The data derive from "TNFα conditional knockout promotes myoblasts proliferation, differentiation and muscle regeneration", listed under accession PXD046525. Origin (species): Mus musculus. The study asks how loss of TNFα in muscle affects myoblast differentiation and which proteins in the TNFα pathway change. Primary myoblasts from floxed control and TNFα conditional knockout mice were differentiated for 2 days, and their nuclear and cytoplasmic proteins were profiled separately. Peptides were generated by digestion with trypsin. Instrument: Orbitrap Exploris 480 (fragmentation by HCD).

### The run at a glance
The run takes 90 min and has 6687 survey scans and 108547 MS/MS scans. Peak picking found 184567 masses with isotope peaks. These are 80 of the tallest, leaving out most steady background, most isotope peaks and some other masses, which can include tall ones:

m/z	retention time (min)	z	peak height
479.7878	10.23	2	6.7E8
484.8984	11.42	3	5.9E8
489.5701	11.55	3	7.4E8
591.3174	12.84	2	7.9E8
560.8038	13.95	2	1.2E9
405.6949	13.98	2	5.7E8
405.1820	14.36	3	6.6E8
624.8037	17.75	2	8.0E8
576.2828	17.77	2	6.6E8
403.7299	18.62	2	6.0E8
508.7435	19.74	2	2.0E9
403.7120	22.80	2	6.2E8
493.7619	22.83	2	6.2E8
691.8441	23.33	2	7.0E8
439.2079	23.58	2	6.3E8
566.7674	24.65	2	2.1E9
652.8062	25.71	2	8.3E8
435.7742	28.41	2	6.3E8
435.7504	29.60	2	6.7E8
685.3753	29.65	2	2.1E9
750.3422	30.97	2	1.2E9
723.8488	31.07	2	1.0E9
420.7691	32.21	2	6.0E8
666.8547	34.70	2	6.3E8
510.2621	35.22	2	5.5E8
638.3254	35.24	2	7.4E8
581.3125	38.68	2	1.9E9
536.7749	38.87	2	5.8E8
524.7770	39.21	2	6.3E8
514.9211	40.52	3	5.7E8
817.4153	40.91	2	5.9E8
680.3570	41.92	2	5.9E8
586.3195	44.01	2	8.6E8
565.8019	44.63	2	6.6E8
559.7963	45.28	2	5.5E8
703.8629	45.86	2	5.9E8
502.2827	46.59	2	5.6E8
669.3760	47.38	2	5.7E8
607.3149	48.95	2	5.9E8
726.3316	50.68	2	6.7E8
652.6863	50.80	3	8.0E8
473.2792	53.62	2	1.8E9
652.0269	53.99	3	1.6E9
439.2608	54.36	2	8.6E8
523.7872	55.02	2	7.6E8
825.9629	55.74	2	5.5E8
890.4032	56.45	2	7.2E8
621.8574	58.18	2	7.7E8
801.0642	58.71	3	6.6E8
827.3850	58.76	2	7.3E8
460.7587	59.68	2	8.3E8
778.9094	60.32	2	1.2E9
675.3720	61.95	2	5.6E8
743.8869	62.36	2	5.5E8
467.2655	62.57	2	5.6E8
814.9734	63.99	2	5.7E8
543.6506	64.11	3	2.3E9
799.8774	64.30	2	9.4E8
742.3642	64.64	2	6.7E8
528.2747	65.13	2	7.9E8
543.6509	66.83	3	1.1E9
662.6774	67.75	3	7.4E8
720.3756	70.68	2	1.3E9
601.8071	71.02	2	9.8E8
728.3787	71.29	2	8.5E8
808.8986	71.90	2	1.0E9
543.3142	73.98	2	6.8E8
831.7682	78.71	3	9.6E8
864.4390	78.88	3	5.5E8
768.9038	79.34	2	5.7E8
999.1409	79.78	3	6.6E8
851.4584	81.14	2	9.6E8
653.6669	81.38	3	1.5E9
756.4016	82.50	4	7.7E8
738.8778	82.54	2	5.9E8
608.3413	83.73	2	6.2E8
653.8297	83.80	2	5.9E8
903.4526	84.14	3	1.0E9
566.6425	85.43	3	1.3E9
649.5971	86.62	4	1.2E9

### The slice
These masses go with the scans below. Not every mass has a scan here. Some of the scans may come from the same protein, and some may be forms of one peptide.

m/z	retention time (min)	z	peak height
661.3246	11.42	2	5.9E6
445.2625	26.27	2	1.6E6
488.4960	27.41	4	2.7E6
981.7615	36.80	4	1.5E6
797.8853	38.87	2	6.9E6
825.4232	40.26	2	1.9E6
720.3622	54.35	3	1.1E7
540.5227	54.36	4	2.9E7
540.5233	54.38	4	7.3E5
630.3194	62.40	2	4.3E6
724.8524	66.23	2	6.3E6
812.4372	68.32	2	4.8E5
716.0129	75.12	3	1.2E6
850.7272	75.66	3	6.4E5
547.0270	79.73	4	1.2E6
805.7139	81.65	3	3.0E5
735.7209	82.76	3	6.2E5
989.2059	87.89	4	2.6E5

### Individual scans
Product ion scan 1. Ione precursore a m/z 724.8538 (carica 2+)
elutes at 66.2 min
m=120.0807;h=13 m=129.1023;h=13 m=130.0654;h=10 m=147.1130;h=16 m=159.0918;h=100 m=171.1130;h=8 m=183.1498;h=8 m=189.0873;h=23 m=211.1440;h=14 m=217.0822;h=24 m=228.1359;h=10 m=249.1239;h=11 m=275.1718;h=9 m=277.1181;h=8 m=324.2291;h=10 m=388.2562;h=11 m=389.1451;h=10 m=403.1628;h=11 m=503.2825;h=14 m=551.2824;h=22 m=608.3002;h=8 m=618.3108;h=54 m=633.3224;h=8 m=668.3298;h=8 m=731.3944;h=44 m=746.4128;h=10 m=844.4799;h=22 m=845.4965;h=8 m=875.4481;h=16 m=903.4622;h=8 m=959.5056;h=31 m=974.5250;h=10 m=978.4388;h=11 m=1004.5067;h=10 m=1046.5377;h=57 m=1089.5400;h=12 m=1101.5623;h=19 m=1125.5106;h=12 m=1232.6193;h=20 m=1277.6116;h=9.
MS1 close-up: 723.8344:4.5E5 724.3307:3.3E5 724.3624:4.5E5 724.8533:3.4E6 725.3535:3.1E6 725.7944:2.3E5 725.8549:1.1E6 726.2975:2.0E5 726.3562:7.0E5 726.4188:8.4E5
Leading candidate: SEWSDLLN(deam)DLQK (90%)
Source protein: ATP-dependent 6-phosphofructokinase, muscle type (Pfkm, P47857)
Peak identities: y1-18 (129.10), y1 (147.11), imm. W (159.09), a2 (189.09), b2 (217.08), y2 (275.17), y3 (388.26), WSD internal (389.15), b3 (403.16), y4 (503.28), y10-17^2 (608.30), y5 (618.31), y6 (731.39), y7 (844.48), y8 (959.51), y9 (1046.54), y10 (1232.62)

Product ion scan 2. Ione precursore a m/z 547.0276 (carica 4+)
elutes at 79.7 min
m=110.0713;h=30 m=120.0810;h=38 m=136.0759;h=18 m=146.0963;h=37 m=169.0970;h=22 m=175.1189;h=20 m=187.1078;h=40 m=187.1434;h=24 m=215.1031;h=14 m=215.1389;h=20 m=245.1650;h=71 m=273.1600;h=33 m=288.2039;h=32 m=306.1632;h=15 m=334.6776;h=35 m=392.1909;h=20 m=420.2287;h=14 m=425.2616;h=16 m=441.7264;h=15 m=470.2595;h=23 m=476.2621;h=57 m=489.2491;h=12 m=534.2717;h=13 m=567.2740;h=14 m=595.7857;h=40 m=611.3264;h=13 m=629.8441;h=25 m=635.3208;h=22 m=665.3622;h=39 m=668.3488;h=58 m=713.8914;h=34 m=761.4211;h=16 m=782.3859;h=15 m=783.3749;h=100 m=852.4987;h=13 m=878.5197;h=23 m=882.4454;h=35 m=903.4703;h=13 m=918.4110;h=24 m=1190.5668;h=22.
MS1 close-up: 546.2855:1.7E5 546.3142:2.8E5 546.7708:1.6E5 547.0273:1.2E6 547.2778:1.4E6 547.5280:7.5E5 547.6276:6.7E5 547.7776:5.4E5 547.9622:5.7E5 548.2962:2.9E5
Leading candidate: (+26)-VFFVHEGYQGLVDGGEHIR (90%)
Source protein: ATP-dependent 6-phosphofructokinase, muscle type (Pfkm, P47857)
Peak identities: imm. H (110.07), imm. F (120.08), imm. Y (136.08), y1 (175.12), VD-28 internal (187.11), VD internal (215.10), a2 (245.17), b2 (273.16), y2 (288.20), y5^2 (306.16), y6^2 (334.68), y7^2 (392.19), b3 (420.23), y3 (425.26), y8^2 (441.73), b9^2 (567.27), b10^2 (595.79), y5 (611.33), y6 (668.35), y7 (783.37), y8 (882.45), b10 (1190.57)

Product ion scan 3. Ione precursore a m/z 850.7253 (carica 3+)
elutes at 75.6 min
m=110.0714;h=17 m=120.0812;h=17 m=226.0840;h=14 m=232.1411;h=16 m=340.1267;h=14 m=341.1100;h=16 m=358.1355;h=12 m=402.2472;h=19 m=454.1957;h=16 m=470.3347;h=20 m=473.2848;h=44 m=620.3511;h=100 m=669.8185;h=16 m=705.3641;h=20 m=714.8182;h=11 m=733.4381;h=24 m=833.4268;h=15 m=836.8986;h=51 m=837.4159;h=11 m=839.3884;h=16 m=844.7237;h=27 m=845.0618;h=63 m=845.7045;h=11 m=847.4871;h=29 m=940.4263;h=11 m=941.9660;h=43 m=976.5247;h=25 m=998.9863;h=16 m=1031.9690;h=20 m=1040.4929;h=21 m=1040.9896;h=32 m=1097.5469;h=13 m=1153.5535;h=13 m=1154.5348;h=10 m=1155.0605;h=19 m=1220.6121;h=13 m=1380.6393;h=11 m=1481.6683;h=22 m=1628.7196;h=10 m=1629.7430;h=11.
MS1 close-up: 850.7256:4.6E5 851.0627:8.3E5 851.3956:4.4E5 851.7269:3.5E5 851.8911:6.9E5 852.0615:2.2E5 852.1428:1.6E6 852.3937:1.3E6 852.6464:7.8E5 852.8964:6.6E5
Leading candidate: QNDISINHFTC(cam)DEENIFAAVGR (99%)
Source protein: WD repeat-containing protein 41 (Wdr41, Q3UDP0)
Peak identities: imm. H (110.07), imm. F (120.08), b2-17 (226.08), y2 (232.14), b3-18 (340.13), b3-17 (341.11), b3 (358.14), y4 (402.25), b4-17 (454.20), y5 (473.28), y6 (620.35), y7 (733.44), prec-18^3 (844.72), prec-17^3 (845.06), y8 (847.49), y16^2 (940.43), y9 (976.52), y18-17^2 (1031.97), y18^2 (1040.49), y18^2 M+1 (1040.99), y20^2 (1154.53), y11 (1220.61), y12 (1380.64), y13 (1481.67), y14 (1628.72)

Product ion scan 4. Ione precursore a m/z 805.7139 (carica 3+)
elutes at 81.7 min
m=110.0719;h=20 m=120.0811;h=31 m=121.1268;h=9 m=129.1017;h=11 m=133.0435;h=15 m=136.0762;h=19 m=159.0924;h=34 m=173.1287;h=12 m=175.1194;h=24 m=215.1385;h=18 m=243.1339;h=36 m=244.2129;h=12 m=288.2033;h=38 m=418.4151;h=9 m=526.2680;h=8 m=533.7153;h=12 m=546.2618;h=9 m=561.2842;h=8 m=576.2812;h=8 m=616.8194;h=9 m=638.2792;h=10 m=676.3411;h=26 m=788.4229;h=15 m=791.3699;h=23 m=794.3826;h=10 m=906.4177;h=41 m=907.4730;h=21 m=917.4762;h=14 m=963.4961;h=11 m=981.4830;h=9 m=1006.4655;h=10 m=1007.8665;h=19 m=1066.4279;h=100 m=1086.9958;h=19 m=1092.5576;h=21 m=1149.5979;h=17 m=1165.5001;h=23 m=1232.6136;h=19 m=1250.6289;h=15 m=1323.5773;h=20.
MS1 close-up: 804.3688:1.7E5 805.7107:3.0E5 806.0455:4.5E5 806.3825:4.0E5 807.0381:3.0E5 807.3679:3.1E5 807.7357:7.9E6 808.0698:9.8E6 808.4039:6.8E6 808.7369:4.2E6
Leading candidate: LEVWHAGLWGTVC(cam)DDSWDIR (90%)
Source protein: Soluble scavenger receptor cysteine-rich domain-containing protein SSC5D (Ssc5d, Q8BV57)
Peak identities: imm. H (110.07), imm. C(cam) (133.04), imm. W (159.09), y1 (175.12), a2 (215.14), b2 (243.13), y2 (288.20), y8^2 (533.72), b11-18^2 (616.82), y5 (676.34), y6 (791.37), y8 (1066.43), y18^2 (1087.00), b9 (1092.56), b10 (1149.60), y9 (1165.50), b11-18 (1232.61), b11 (1250.63), y11 (1323.58)

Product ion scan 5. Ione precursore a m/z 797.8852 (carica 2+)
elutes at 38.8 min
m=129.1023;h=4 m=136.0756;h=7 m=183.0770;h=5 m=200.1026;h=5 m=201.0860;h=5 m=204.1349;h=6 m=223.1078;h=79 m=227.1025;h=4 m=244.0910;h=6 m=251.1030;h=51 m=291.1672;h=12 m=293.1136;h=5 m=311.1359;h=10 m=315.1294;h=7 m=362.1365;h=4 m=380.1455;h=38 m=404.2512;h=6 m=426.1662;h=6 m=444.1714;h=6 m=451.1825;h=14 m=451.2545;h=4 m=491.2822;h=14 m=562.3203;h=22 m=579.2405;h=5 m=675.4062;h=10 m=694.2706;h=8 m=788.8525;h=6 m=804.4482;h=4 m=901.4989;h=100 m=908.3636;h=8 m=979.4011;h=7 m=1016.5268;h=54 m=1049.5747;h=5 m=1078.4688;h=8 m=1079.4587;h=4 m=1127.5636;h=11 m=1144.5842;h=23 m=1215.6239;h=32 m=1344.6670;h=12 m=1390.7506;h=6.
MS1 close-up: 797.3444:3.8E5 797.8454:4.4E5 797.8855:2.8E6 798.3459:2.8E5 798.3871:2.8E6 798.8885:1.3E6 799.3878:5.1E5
Leading candidate: SYEAQDPEIASLSGK (99%)
Source protein: Protein C10 (Grcc10, O35127)
Peak identities: y1-18 (129.10), imm. Y (136.08), EA-18 internal (183.08), AQ internal (200.10), EA internal (201.09), y2 (204.13), a2 (223.11), PE internal (227.10), QD internal (244.09), b2 (251.10), y3 (291.17), YE internal (293.11), AQD internal (315.13), b3-18 (362.14), b3 (380.15), y4 (404.25), EAQD internal (444.17), b4 (451.18), y9^2 (451.25), y5 (491.28), y6 (562.32), b5 (579.24), y7 (675.41), b6 (694.27), y8 (804.45), y9 (901.50), y10 (1016.53), y11-17 (1127.56), y11 (1144.58), y12 (1215.62), y13 (1344.67)

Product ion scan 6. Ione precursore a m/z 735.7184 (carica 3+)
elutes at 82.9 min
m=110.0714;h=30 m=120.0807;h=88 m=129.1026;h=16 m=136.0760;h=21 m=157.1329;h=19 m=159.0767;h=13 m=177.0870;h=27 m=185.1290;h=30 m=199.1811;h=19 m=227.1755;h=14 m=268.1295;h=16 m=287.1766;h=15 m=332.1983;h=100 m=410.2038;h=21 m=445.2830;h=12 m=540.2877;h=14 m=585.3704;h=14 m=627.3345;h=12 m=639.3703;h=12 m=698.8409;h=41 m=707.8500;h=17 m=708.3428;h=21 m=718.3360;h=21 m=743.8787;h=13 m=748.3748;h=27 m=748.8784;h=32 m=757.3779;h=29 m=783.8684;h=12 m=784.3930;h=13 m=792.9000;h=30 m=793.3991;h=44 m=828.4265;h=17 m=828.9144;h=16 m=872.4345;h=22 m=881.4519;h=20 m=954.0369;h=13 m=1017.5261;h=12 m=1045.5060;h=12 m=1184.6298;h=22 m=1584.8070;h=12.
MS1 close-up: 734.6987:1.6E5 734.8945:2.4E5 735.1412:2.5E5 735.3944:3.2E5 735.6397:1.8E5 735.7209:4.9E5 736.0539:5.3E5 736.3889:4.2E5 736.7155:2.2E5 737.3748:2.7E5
Leading candidate: ALFLPPMTLPPHGPASGSSVAAS (60%)
Source protein: Protein C10 (Grcc10, O35127), if the peptide is right
Peak identities: imm. H (110.07), imm. F (120.08), a2 (157.13), y2-18 (159.08), y2 (177.09), b2 (185.13), b3 (332.20), b4 (445.28), PPMTL internal (540.29), y9-18 (718.34)

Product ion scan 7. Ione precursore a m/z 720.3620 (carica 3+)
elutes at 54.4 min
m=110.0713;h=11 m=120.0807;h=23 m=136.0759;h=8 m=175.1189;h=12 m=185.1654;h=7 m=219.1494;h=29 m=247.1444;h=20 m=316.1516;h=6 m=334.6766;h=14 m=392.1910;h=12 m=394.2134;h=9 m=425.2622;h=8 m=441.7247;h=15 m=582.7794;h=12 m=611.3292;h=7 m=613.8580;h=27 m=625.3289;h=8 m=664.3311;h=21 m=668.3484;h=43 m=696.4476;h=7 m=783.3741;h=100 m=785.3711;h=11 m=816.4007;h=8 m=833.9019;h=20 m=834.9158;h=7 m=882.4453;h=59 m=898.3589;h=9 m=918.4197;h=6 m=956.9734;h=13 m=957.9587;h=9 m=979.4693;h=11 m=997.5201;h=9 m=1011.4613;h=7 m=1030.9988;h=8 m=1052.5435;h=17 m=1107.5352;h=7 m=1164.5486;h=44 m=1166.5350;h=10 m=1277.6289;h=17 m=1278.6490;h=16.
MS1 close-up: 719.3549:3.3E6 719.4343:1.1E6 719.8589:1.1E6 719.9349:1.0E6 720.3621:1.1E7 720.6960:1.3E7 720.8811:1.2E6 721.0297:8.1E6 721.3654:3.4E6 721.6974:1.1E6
Compared with scan 2, this peptide measures about 26.02 Da lighter. The peaks in common include that scan's y3, y5, y6, y6^2, y7, y7^2, y8 and y8^2. Shifted by that mass, divided by the ion's charge: that scan's b2 to 247.14, b3 to 394.21, b10 to 1164.55, b10^2 to 582.78.
Leading candidate: VFFVHEGYQGLVDGGEHIR (99%)
Source protein: ATP-dependent 6-phosphofructokinase, muscle type (Pfkm, P47857)
Peak identities: imm. H (110.07), imm. F (120.08), imm. Y (136.08), y1 (175.12), a2 (219.15), b2 (247.14), y6^2 (334.68), y7^2 (392.19), b3 (394.21), y3 (425.26), y8^2 (441.72), b10^2 (582.78), y5 (611.33), y6 (668.35), y7 (783.37), b7 (816.40), y15^2 (833.90), y8 (882.45), y17^2 (956.97), b8 (979.47), y10 (1052.54), b9 (1107.54), b10 (1164.55), b11 (1277.63)

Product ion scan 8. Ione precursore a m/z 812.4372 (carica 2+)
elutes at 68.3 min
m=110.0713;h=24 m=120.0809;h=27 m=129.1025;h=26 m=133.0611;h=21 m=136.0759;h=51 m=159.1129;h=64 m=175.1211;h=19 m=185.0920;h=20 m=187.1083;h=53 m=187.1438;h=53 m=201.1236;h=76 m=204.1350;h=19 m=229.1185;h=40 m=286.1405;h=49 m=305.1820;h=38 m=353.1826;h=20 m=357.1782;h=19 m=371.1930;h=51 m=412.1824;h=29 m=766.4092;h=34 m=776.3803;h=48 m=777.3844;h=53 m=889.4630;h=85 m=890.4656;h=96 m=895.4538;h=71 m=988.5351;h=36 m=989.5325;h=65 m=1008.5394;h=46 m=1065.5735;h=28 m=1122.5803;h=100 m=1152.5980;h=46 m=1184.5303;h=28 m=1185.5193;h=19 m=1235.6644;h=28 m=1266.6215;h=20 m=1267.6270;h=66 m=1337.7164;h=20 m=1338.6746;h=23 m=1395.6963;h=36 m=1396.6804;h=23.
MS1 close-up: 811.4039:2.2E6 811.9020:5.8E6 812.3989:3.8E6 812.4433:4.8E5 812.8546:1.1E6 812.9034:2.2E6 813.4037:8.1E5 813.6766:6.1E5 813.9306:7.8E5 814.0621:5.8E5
Leading candidate: SVTTLNIESNFITGK (99%)
Source protein: Leiomodin-3 (Lmod3, E9QA62)
Peak identities: imm. F (120.08), y1-18 (129.10), a2 (159.11), b2 (187.11), y2 (204.14), y3 (305.18), NIE internal (357.18), b4-18 (371.19), y7 (766.41), y8 (895.45), y9 (1008.54), y10 (1122.58), y11 (1235.66)

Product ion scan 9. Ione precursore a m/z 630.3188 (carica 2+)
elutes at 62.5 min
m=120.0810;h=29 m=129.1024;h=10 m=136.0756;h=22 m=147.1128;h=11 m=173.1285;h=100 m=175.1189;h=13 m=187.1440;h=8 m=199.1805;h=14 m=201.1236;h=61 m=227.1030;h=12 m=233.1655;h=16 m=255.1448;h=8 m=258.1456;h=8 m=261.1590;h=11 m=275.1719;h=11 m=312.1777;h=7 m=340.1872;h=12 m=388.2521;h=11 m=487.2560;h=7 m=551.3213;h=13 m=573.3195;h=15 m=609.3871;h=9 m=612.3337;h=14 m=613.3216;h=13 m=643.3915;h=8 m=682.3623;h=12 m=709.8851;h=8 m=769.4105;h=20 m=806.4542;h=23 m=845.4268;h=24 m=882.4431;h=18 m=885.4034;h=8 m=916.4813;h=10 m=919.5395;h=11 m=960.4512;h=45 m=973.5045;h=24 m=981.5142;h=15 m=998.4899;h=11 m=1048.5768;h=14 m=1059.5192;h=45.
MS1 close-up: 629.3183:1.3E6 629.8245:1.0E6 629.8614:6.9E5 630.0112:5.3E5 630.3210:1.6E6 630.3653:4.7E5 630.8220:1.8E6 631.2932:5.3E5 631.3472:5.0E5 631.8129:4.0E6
Leading candidate: SLVDYMYLQK (99%)
Source protein: Leiomodin-3 (Lmod3, E9QA62)
Peak identities: y1-18 (129.10), imm. Y (136.08), y1 (147.11), a2 (173.13), b2 (201.12), y2-17 (258.15), y2 (275.17), y3 (388.25), y4 (551.32), y5 (682.36), y6 (845.43), y7 (960.45), y8 (1059.52)
Probably co-isolated: LPEIYVQLQR, charge 2, m/z 629.86; its peaks: y1 (175.12), b3 (340.19), y5 (643.39), y6 (806.45), y7 (919.54), y8 (1048.58)

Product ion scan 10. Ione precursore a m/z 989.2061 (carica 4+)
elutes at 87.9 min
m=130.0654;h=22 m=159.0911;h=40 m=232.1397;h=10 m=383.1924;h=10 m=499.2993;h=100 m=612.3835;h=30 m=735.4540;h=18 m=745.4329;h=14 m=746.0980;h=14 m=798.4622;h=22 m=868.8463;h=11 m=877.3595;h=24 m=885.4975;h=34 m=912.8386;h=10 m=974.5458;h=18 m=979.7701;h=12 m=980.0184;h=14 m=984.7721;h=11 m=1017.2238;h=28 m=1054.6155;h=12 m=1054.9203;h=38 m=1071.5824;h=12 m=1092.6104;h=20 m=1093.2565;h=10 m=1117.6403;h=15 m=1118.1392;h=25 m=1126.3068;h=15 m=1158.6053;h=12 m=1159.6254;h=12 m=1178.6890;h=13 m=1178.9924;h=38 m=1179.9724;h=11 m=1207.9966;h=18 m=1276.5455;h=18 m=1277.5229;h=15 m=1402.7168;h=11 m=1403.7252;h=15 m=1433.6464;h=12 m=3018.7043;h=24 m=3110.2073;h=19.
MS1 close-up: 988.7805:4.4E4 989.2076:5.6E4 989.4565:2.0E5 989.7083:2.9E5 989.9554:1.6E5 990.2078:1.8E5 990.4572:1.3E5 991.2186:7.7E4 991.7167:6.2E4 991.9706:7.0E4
Leading candidate: HNC(cam)AHNEDVGVTC(cam)TGTPGLDTISDPFSWSWLPGLGR (90%)
Source protein: Soluble scavenger receptor cysteine-rich domain-containing protein SSC5D (Ssc5d, Q8BV57)
Peak identities: imm. W (159.09), y2 (232.14), PGLD internal (383.19), y5 (499.30), y6 (612.38), y7 (798.46), b16-17^2 (868.85), b16^2 (877.36), y8 (885.50), y9 (1071.58), y10 (1158.61), b24^2 (1276.55), y12 (1402.72), y12 M+1 (1403.73)

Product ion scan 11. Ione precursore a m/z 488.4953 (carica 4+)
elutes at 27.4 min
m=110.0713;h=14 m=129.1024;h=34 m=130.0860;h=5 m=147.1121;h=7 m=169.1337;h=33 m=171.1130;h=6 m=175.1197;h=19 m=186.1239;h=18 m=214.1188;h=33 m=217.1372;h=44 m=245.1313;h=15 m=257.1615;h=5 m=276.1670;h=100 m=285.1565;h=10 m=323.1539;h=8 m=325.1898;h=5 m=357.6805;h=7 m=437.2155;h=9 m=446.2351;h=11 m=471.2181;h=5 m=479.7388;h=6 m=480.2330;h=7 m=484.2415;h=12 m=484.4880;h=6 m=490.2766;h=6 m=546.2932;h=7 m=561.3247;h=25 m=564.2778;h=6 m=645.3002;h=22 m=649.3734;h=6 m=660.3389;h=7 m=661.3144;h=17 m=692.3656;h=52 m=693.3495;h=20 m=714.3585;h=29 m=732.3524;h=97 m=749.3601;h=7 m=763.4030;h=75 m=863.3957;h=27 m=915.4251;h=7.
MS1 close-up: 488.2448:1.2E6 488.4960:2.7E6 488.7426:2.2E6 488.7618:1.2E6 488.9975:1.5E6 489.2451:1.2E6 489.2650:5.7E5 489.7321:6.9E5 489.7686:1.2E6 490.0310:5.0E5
Leading candidate: KNVLGHMQQGGSPT(-h2o)PFDR (30%)
Source protein: ATP-dependent 6-phosphofructokinase, muscle type (Pfkm, P47857), if the peptide is right
Peak identities: imm. H (110.07), y1 (175.12), b6^2 (325.19), y6^2 (357.68), y3 (437.22), b8-17^2 (446.24), prec-17^4 (484.24), prec-17^4 M+1 (484.49), b6 (649.37), y6 (714.36), b15-17^2 (749.36), b7-17 (763.40), y9 (915.43)

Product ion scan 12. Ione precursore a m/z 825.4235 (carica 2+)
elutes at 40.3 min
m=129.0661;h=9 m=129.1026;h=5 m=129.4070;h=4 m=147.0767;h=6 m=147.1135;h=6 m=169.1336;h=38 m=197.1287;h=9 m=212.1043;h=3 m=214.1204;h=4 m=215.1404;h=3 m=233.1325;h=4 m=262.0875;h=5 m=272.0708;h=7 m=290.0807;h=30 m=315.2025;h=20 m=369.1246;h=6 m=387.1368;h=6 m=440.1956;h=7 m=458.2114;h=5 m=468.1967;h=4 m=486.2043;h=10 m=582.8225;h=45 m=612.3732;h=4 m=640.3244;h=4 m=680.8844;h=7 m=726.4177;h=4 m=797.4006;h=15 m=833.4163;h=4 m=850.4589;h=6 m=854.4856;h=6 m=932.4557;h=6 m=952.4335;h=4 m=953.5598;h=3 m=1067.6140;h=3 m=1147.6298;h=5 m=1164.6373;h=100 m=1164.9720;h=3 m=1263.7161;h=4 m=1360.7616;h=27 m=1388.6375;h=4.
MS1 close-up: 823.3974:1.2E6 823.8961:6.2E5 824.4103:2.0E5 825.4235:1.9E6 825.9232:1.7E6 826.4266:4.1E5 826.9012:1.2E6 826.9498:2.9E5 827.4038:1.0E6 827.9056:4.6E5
Leading candidate: EC(cam)PVPNVQNSPIPAK (99%)
Source protein: AP2-associated protein kinase 1 (Aak1, Q3UHJ0)
Peak identities: y1-18 (129.10), y1 (147.11), PV-28 internal (169.13), PV internal (197.13), PN internal (212.10), NV internal (214.12), a2 (262.09), b2-18 (272.07), b2 (290.08), y3 (315.20), b3-18 (369.12), b3 (387.14), a4 (458.21), b4-18 (468.20), b4 (486.20), y11^2 (582.82), y6 (612.37), y13^2 (680.88), y7 (726.42), y8 (854.49), y9 (953.56), y11-17 (1147.63), y11 (1164.64), y12 (1263.72), y13 (1360.76)

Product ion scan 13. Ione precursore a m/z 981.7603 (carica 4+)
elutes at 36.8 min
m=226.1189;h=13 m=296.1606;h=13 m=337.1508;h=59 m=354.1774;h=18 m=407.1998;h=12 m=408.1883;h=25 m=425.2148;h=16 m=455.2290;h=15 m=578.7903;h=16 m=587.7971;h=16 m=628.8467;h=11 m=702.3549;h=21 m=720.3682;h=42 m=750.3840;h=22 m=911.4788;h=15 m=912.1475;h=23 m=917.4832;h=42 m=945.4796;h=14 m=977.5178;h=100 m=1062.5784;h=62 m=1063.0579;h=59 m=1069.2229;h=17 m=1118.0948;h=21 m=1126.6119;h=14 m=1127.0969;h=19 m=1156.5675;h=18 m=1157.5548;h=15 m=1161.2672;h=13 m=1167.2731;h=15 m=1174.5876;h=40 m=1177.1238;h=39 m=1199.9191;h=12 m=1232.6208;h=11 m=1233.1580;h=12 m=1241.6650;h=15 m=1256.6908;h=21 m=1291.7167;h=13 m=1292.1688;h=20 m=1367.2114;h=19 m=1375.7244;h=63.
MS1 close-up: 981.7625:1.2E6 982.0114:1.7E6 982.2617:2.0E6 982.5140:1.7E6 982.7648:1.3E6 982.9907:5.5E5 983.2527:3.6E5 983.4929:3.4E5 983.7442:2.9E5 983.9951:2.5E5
Leading candidate: QPQAPPTPQQTPATQTQGLPTQAQATPQHQQQHLLK (90%)
Source protein: AP2-associated protein kinase 1 (Aak1, Q3UHJ0)
Peak identities: b2 (226.12), PPT internal (296.16), b3-17 (337.15), b3 (354.18), b4-18 (407.20), b4-17 (408.19), b4 (425.21), TPQQ internal (455.23), y10^2 (628.85), b7-18 (702.35), b7 (720.37), y25^3 (917.48), b9 (945.48), y17^2 (977.52), y19^2 (1062.58), y20-17^2 (1118.09), b11-18 (1156.57), b11-17 (1157.55), y32^3 (1167.27), b11 (1174.59), y21^2 (1177.12), y10 (1256.69), y25-17^2 (1367.21), y25^2 (1375.72)

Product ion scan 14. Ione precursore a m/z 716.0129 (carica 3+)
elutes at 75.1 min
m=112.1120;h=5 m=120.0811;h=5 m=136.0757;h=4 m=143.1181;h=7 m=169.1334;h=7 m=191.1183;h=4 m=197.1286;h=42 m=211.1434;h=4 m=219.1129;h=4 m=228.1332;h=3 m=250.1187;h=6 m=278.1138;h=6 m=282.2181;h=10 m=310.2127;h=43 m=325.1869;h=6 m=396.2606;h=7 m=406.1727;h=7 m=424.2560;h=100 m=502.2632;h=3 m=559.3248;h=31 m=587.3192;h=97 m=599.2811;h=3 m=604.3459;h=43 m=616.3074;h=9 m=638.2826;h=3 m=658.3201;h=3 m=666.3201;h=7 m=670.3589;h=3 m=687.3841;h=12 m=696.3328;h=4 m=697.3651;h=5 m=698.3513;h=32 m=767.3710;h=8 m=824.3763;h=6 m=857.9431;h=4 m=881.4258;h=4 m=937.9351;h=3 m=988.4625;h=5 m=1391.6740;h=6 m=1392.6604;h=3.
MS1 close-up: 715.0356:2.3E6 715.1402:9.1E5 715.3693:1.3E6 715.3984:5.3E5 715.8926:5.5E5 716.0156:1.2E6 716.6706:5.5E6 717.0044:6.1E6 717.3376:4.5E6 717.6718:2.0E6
Leading candidate: GITNLC(cam)VIGGDGSLTGADTFR, carrying a sodium ion in place of a proton (+21.982 Da) at an undetermined site (40%)
Source protein: ATP-dependent 6-phosphofructokinase, muscle type (Pfkm, P47857), if the peptide is right
Peak identities: imm. F (120.08), a2 (143.12), y13^2 (638.28), y6 (666.32), y7 (767.37), y16^2 (824.38), y18^2 (937.94), y19^2 (988.46)

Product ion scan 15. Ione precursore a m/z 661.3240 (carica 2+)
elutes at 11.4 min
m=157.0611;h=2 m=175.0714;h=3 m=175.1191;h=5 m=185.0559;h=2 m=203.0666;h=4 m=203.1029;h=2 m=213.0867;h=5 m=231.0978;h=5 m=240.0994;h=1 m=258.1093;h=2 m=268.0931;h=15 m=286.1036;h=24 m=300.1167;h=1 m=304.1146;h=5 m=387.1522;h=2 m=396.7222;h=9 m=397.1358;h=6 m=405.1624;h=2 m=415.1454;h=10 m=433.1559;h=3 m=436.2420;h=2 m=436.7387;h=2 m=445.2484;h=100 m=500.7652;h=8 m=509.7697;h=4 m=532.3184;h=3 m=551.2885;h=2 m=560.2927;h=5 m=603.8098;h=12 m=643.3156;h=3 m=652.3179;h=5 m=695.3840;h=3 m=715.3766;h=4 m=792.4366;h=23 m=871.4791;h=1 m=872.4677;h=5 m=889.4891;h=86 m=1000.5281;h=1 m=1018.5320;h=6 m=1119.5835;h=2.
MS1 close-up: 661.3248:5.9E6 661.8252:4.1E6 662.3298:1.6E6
Leading candidate: SSEELAC(cam)KLQ(deam)R (65%)
Source protein: EF-hand domain-containing protein D1 (Efhd1, Q9D4J1), if the peptide is right
Peak identities: b2-18 (157.06), b2 (175.07), y1 (175.12), b3-18 (286.10), b3 (304.11), a4 (405.16), b4-18 (415.15), b4 (433.16), y7-17^2 (436.74), y7^2 (445.25), y8-18^2 (500.77), y8^2 (509.77), prec-18^2 (652.32), y7-17 (872.47), y7 (889.49), y8-18 (1000.53), y8 (1018.53)

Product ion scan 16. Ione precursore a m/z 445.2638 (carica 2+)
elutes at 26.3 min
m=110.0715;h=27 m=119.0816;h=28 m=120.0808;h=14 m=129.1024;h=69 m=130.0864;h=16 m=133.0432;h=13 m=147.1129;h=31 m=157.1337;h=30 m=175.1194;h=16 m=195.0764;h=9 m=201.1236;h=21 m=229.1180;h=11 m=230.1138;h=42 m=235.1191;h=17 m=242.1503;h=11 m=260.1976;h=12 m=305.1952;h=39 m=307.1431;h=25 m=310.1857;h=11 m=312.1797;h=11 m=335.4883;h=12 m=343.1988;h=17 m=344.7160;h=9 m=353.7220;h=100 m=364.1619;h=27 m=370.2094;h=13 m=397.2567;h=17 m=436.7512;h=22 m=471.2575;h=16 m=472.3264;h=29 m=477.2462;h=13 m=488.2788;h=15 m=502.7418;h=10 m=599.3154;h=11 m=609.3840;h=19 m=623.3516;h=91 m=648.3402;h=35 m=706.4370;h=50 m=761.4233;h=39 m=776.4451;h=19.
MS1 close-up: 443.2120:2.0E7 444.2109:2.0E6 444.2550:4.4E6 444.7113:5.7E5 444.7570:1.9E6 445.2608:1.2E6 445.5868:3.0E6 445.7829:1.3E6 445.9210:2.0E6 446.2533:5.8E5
Leading candidate: KLDLLC(cam)K (98%)
Source protein: WD repeat-containing protein 41 (Wdr41, Q3UDP0)
Peak identities: y1-18 (129.10), y1-17 (130.09), imm. C(cam) (133.04), y1 (147.11), y2 (307.14), prec-17^2 (436.75), y5 (648.34), y6 (761.42)
Probably co-isolated: TQIQQLPEHIK, charge 3, m/z 445.59; its peaks: b2 (230.11), y2 (260.20), b3 (343.20), y3 (397.26), b4 (471.26), b5 (599.32), y5 (623.35)

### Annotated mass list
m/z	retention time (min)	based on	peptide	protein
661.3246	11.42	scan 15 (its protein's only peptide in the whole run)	SSEELAC(cam)KLQ(deam)R (uncertain)	Efhd1, if the peptide is right (rests on one peptide)
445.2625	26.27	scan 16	KLDLLC(cam)K	Wdr41
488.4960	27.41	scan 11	KNVLGHMQQGGSPT(-h2o)PFDR (only a guess)	Pfkm, if the peptide is right
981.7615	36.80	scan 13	QPQAPPTPQQTPATQTQGLPTQAQATPQHQQQHLLK	Aak1
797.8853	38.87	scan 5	SYEAQDPEIASLSGK	Grcc10
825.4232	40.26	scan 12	EC(cam)PVPNVQNSPIPAK	Aak1
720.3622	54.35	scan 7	VFFVHEGYQGLVDGGEHIR	Pfkm
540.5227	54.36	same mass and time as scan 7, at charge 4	VFFVHEGYQGLVDGGEHIR	Pfkm
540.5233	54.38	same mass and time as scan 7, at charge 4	VFFVHEGYQGLVDGGEHIR	Pfkm
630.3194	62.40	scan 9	SLVDYMYLQK	Lmod3
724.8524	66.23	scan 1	SEWSDLLN(deam)DLQK	Pfkm
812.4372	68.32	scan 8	SVTTLNIESNFITGK	Lmod3
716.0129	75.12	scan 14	GITNLC(cam)VIGGDGSLTGADTFR, carrying a sodium ion in place of a proton (+21.982 Da) at an undetermined site (only a guess)	Pfkm, if the peptide is right
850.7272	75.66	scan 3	QNDISINHFTC(cam)DEENIFAAVGR	Wdr41
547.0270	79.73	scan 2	(+26)-VFFVHEGYQGLVDGGEHIR	Pfkm
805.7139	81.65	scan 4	LEVWHAGLWGTVC(cam)DDSWDIR	Ssc5d
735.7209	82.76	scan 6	ALFLPPMTLPPHGPASGSSVAAS (uncertain)	Grcc10, if the peptide is right
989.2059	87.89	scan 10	HNC(cam)AHNEDVGVTC(cam)TGTPGLDTISDPFSWSWLPGLGR	Ssc5d

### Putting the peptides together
- Scans 1, 2 and 7: 2 peptides of ATP-dependent 6-phosphofructokinase, muscle type (Pfkm, P47857). These scans cover residues 48-66 and 130-141 of its 780 residues. Scans 11 and 14 may belong here too.
- Scans 3 and 16: 2 peptides of WD repeat-containing protein 41 (Wdr41, Q3UDP0). These scans cover residues 161-167 and 281-302 of its 460 residues.
- Scans 4 and 10: 2 peptides of Soluble scavenger receptor cysteine-rich domain-containing protein SSC5D (Ssc5d, Q8BV57). These scans cover residues 552-587 and 771-790 of its 1371 residues.
- Scans 8 and 9: 2 peptides of Leiomodin-3 (Lmod3, E9QA62). These scans cover residues 70-79 and 322-336 of its 571 residues.
- Scans 12 and 13: 2 peptides of AP2-associated protein kinase 1 (Aak1, Q3UHJ0). These scans cover residues 318-332 and 435-470 of its 959 residues.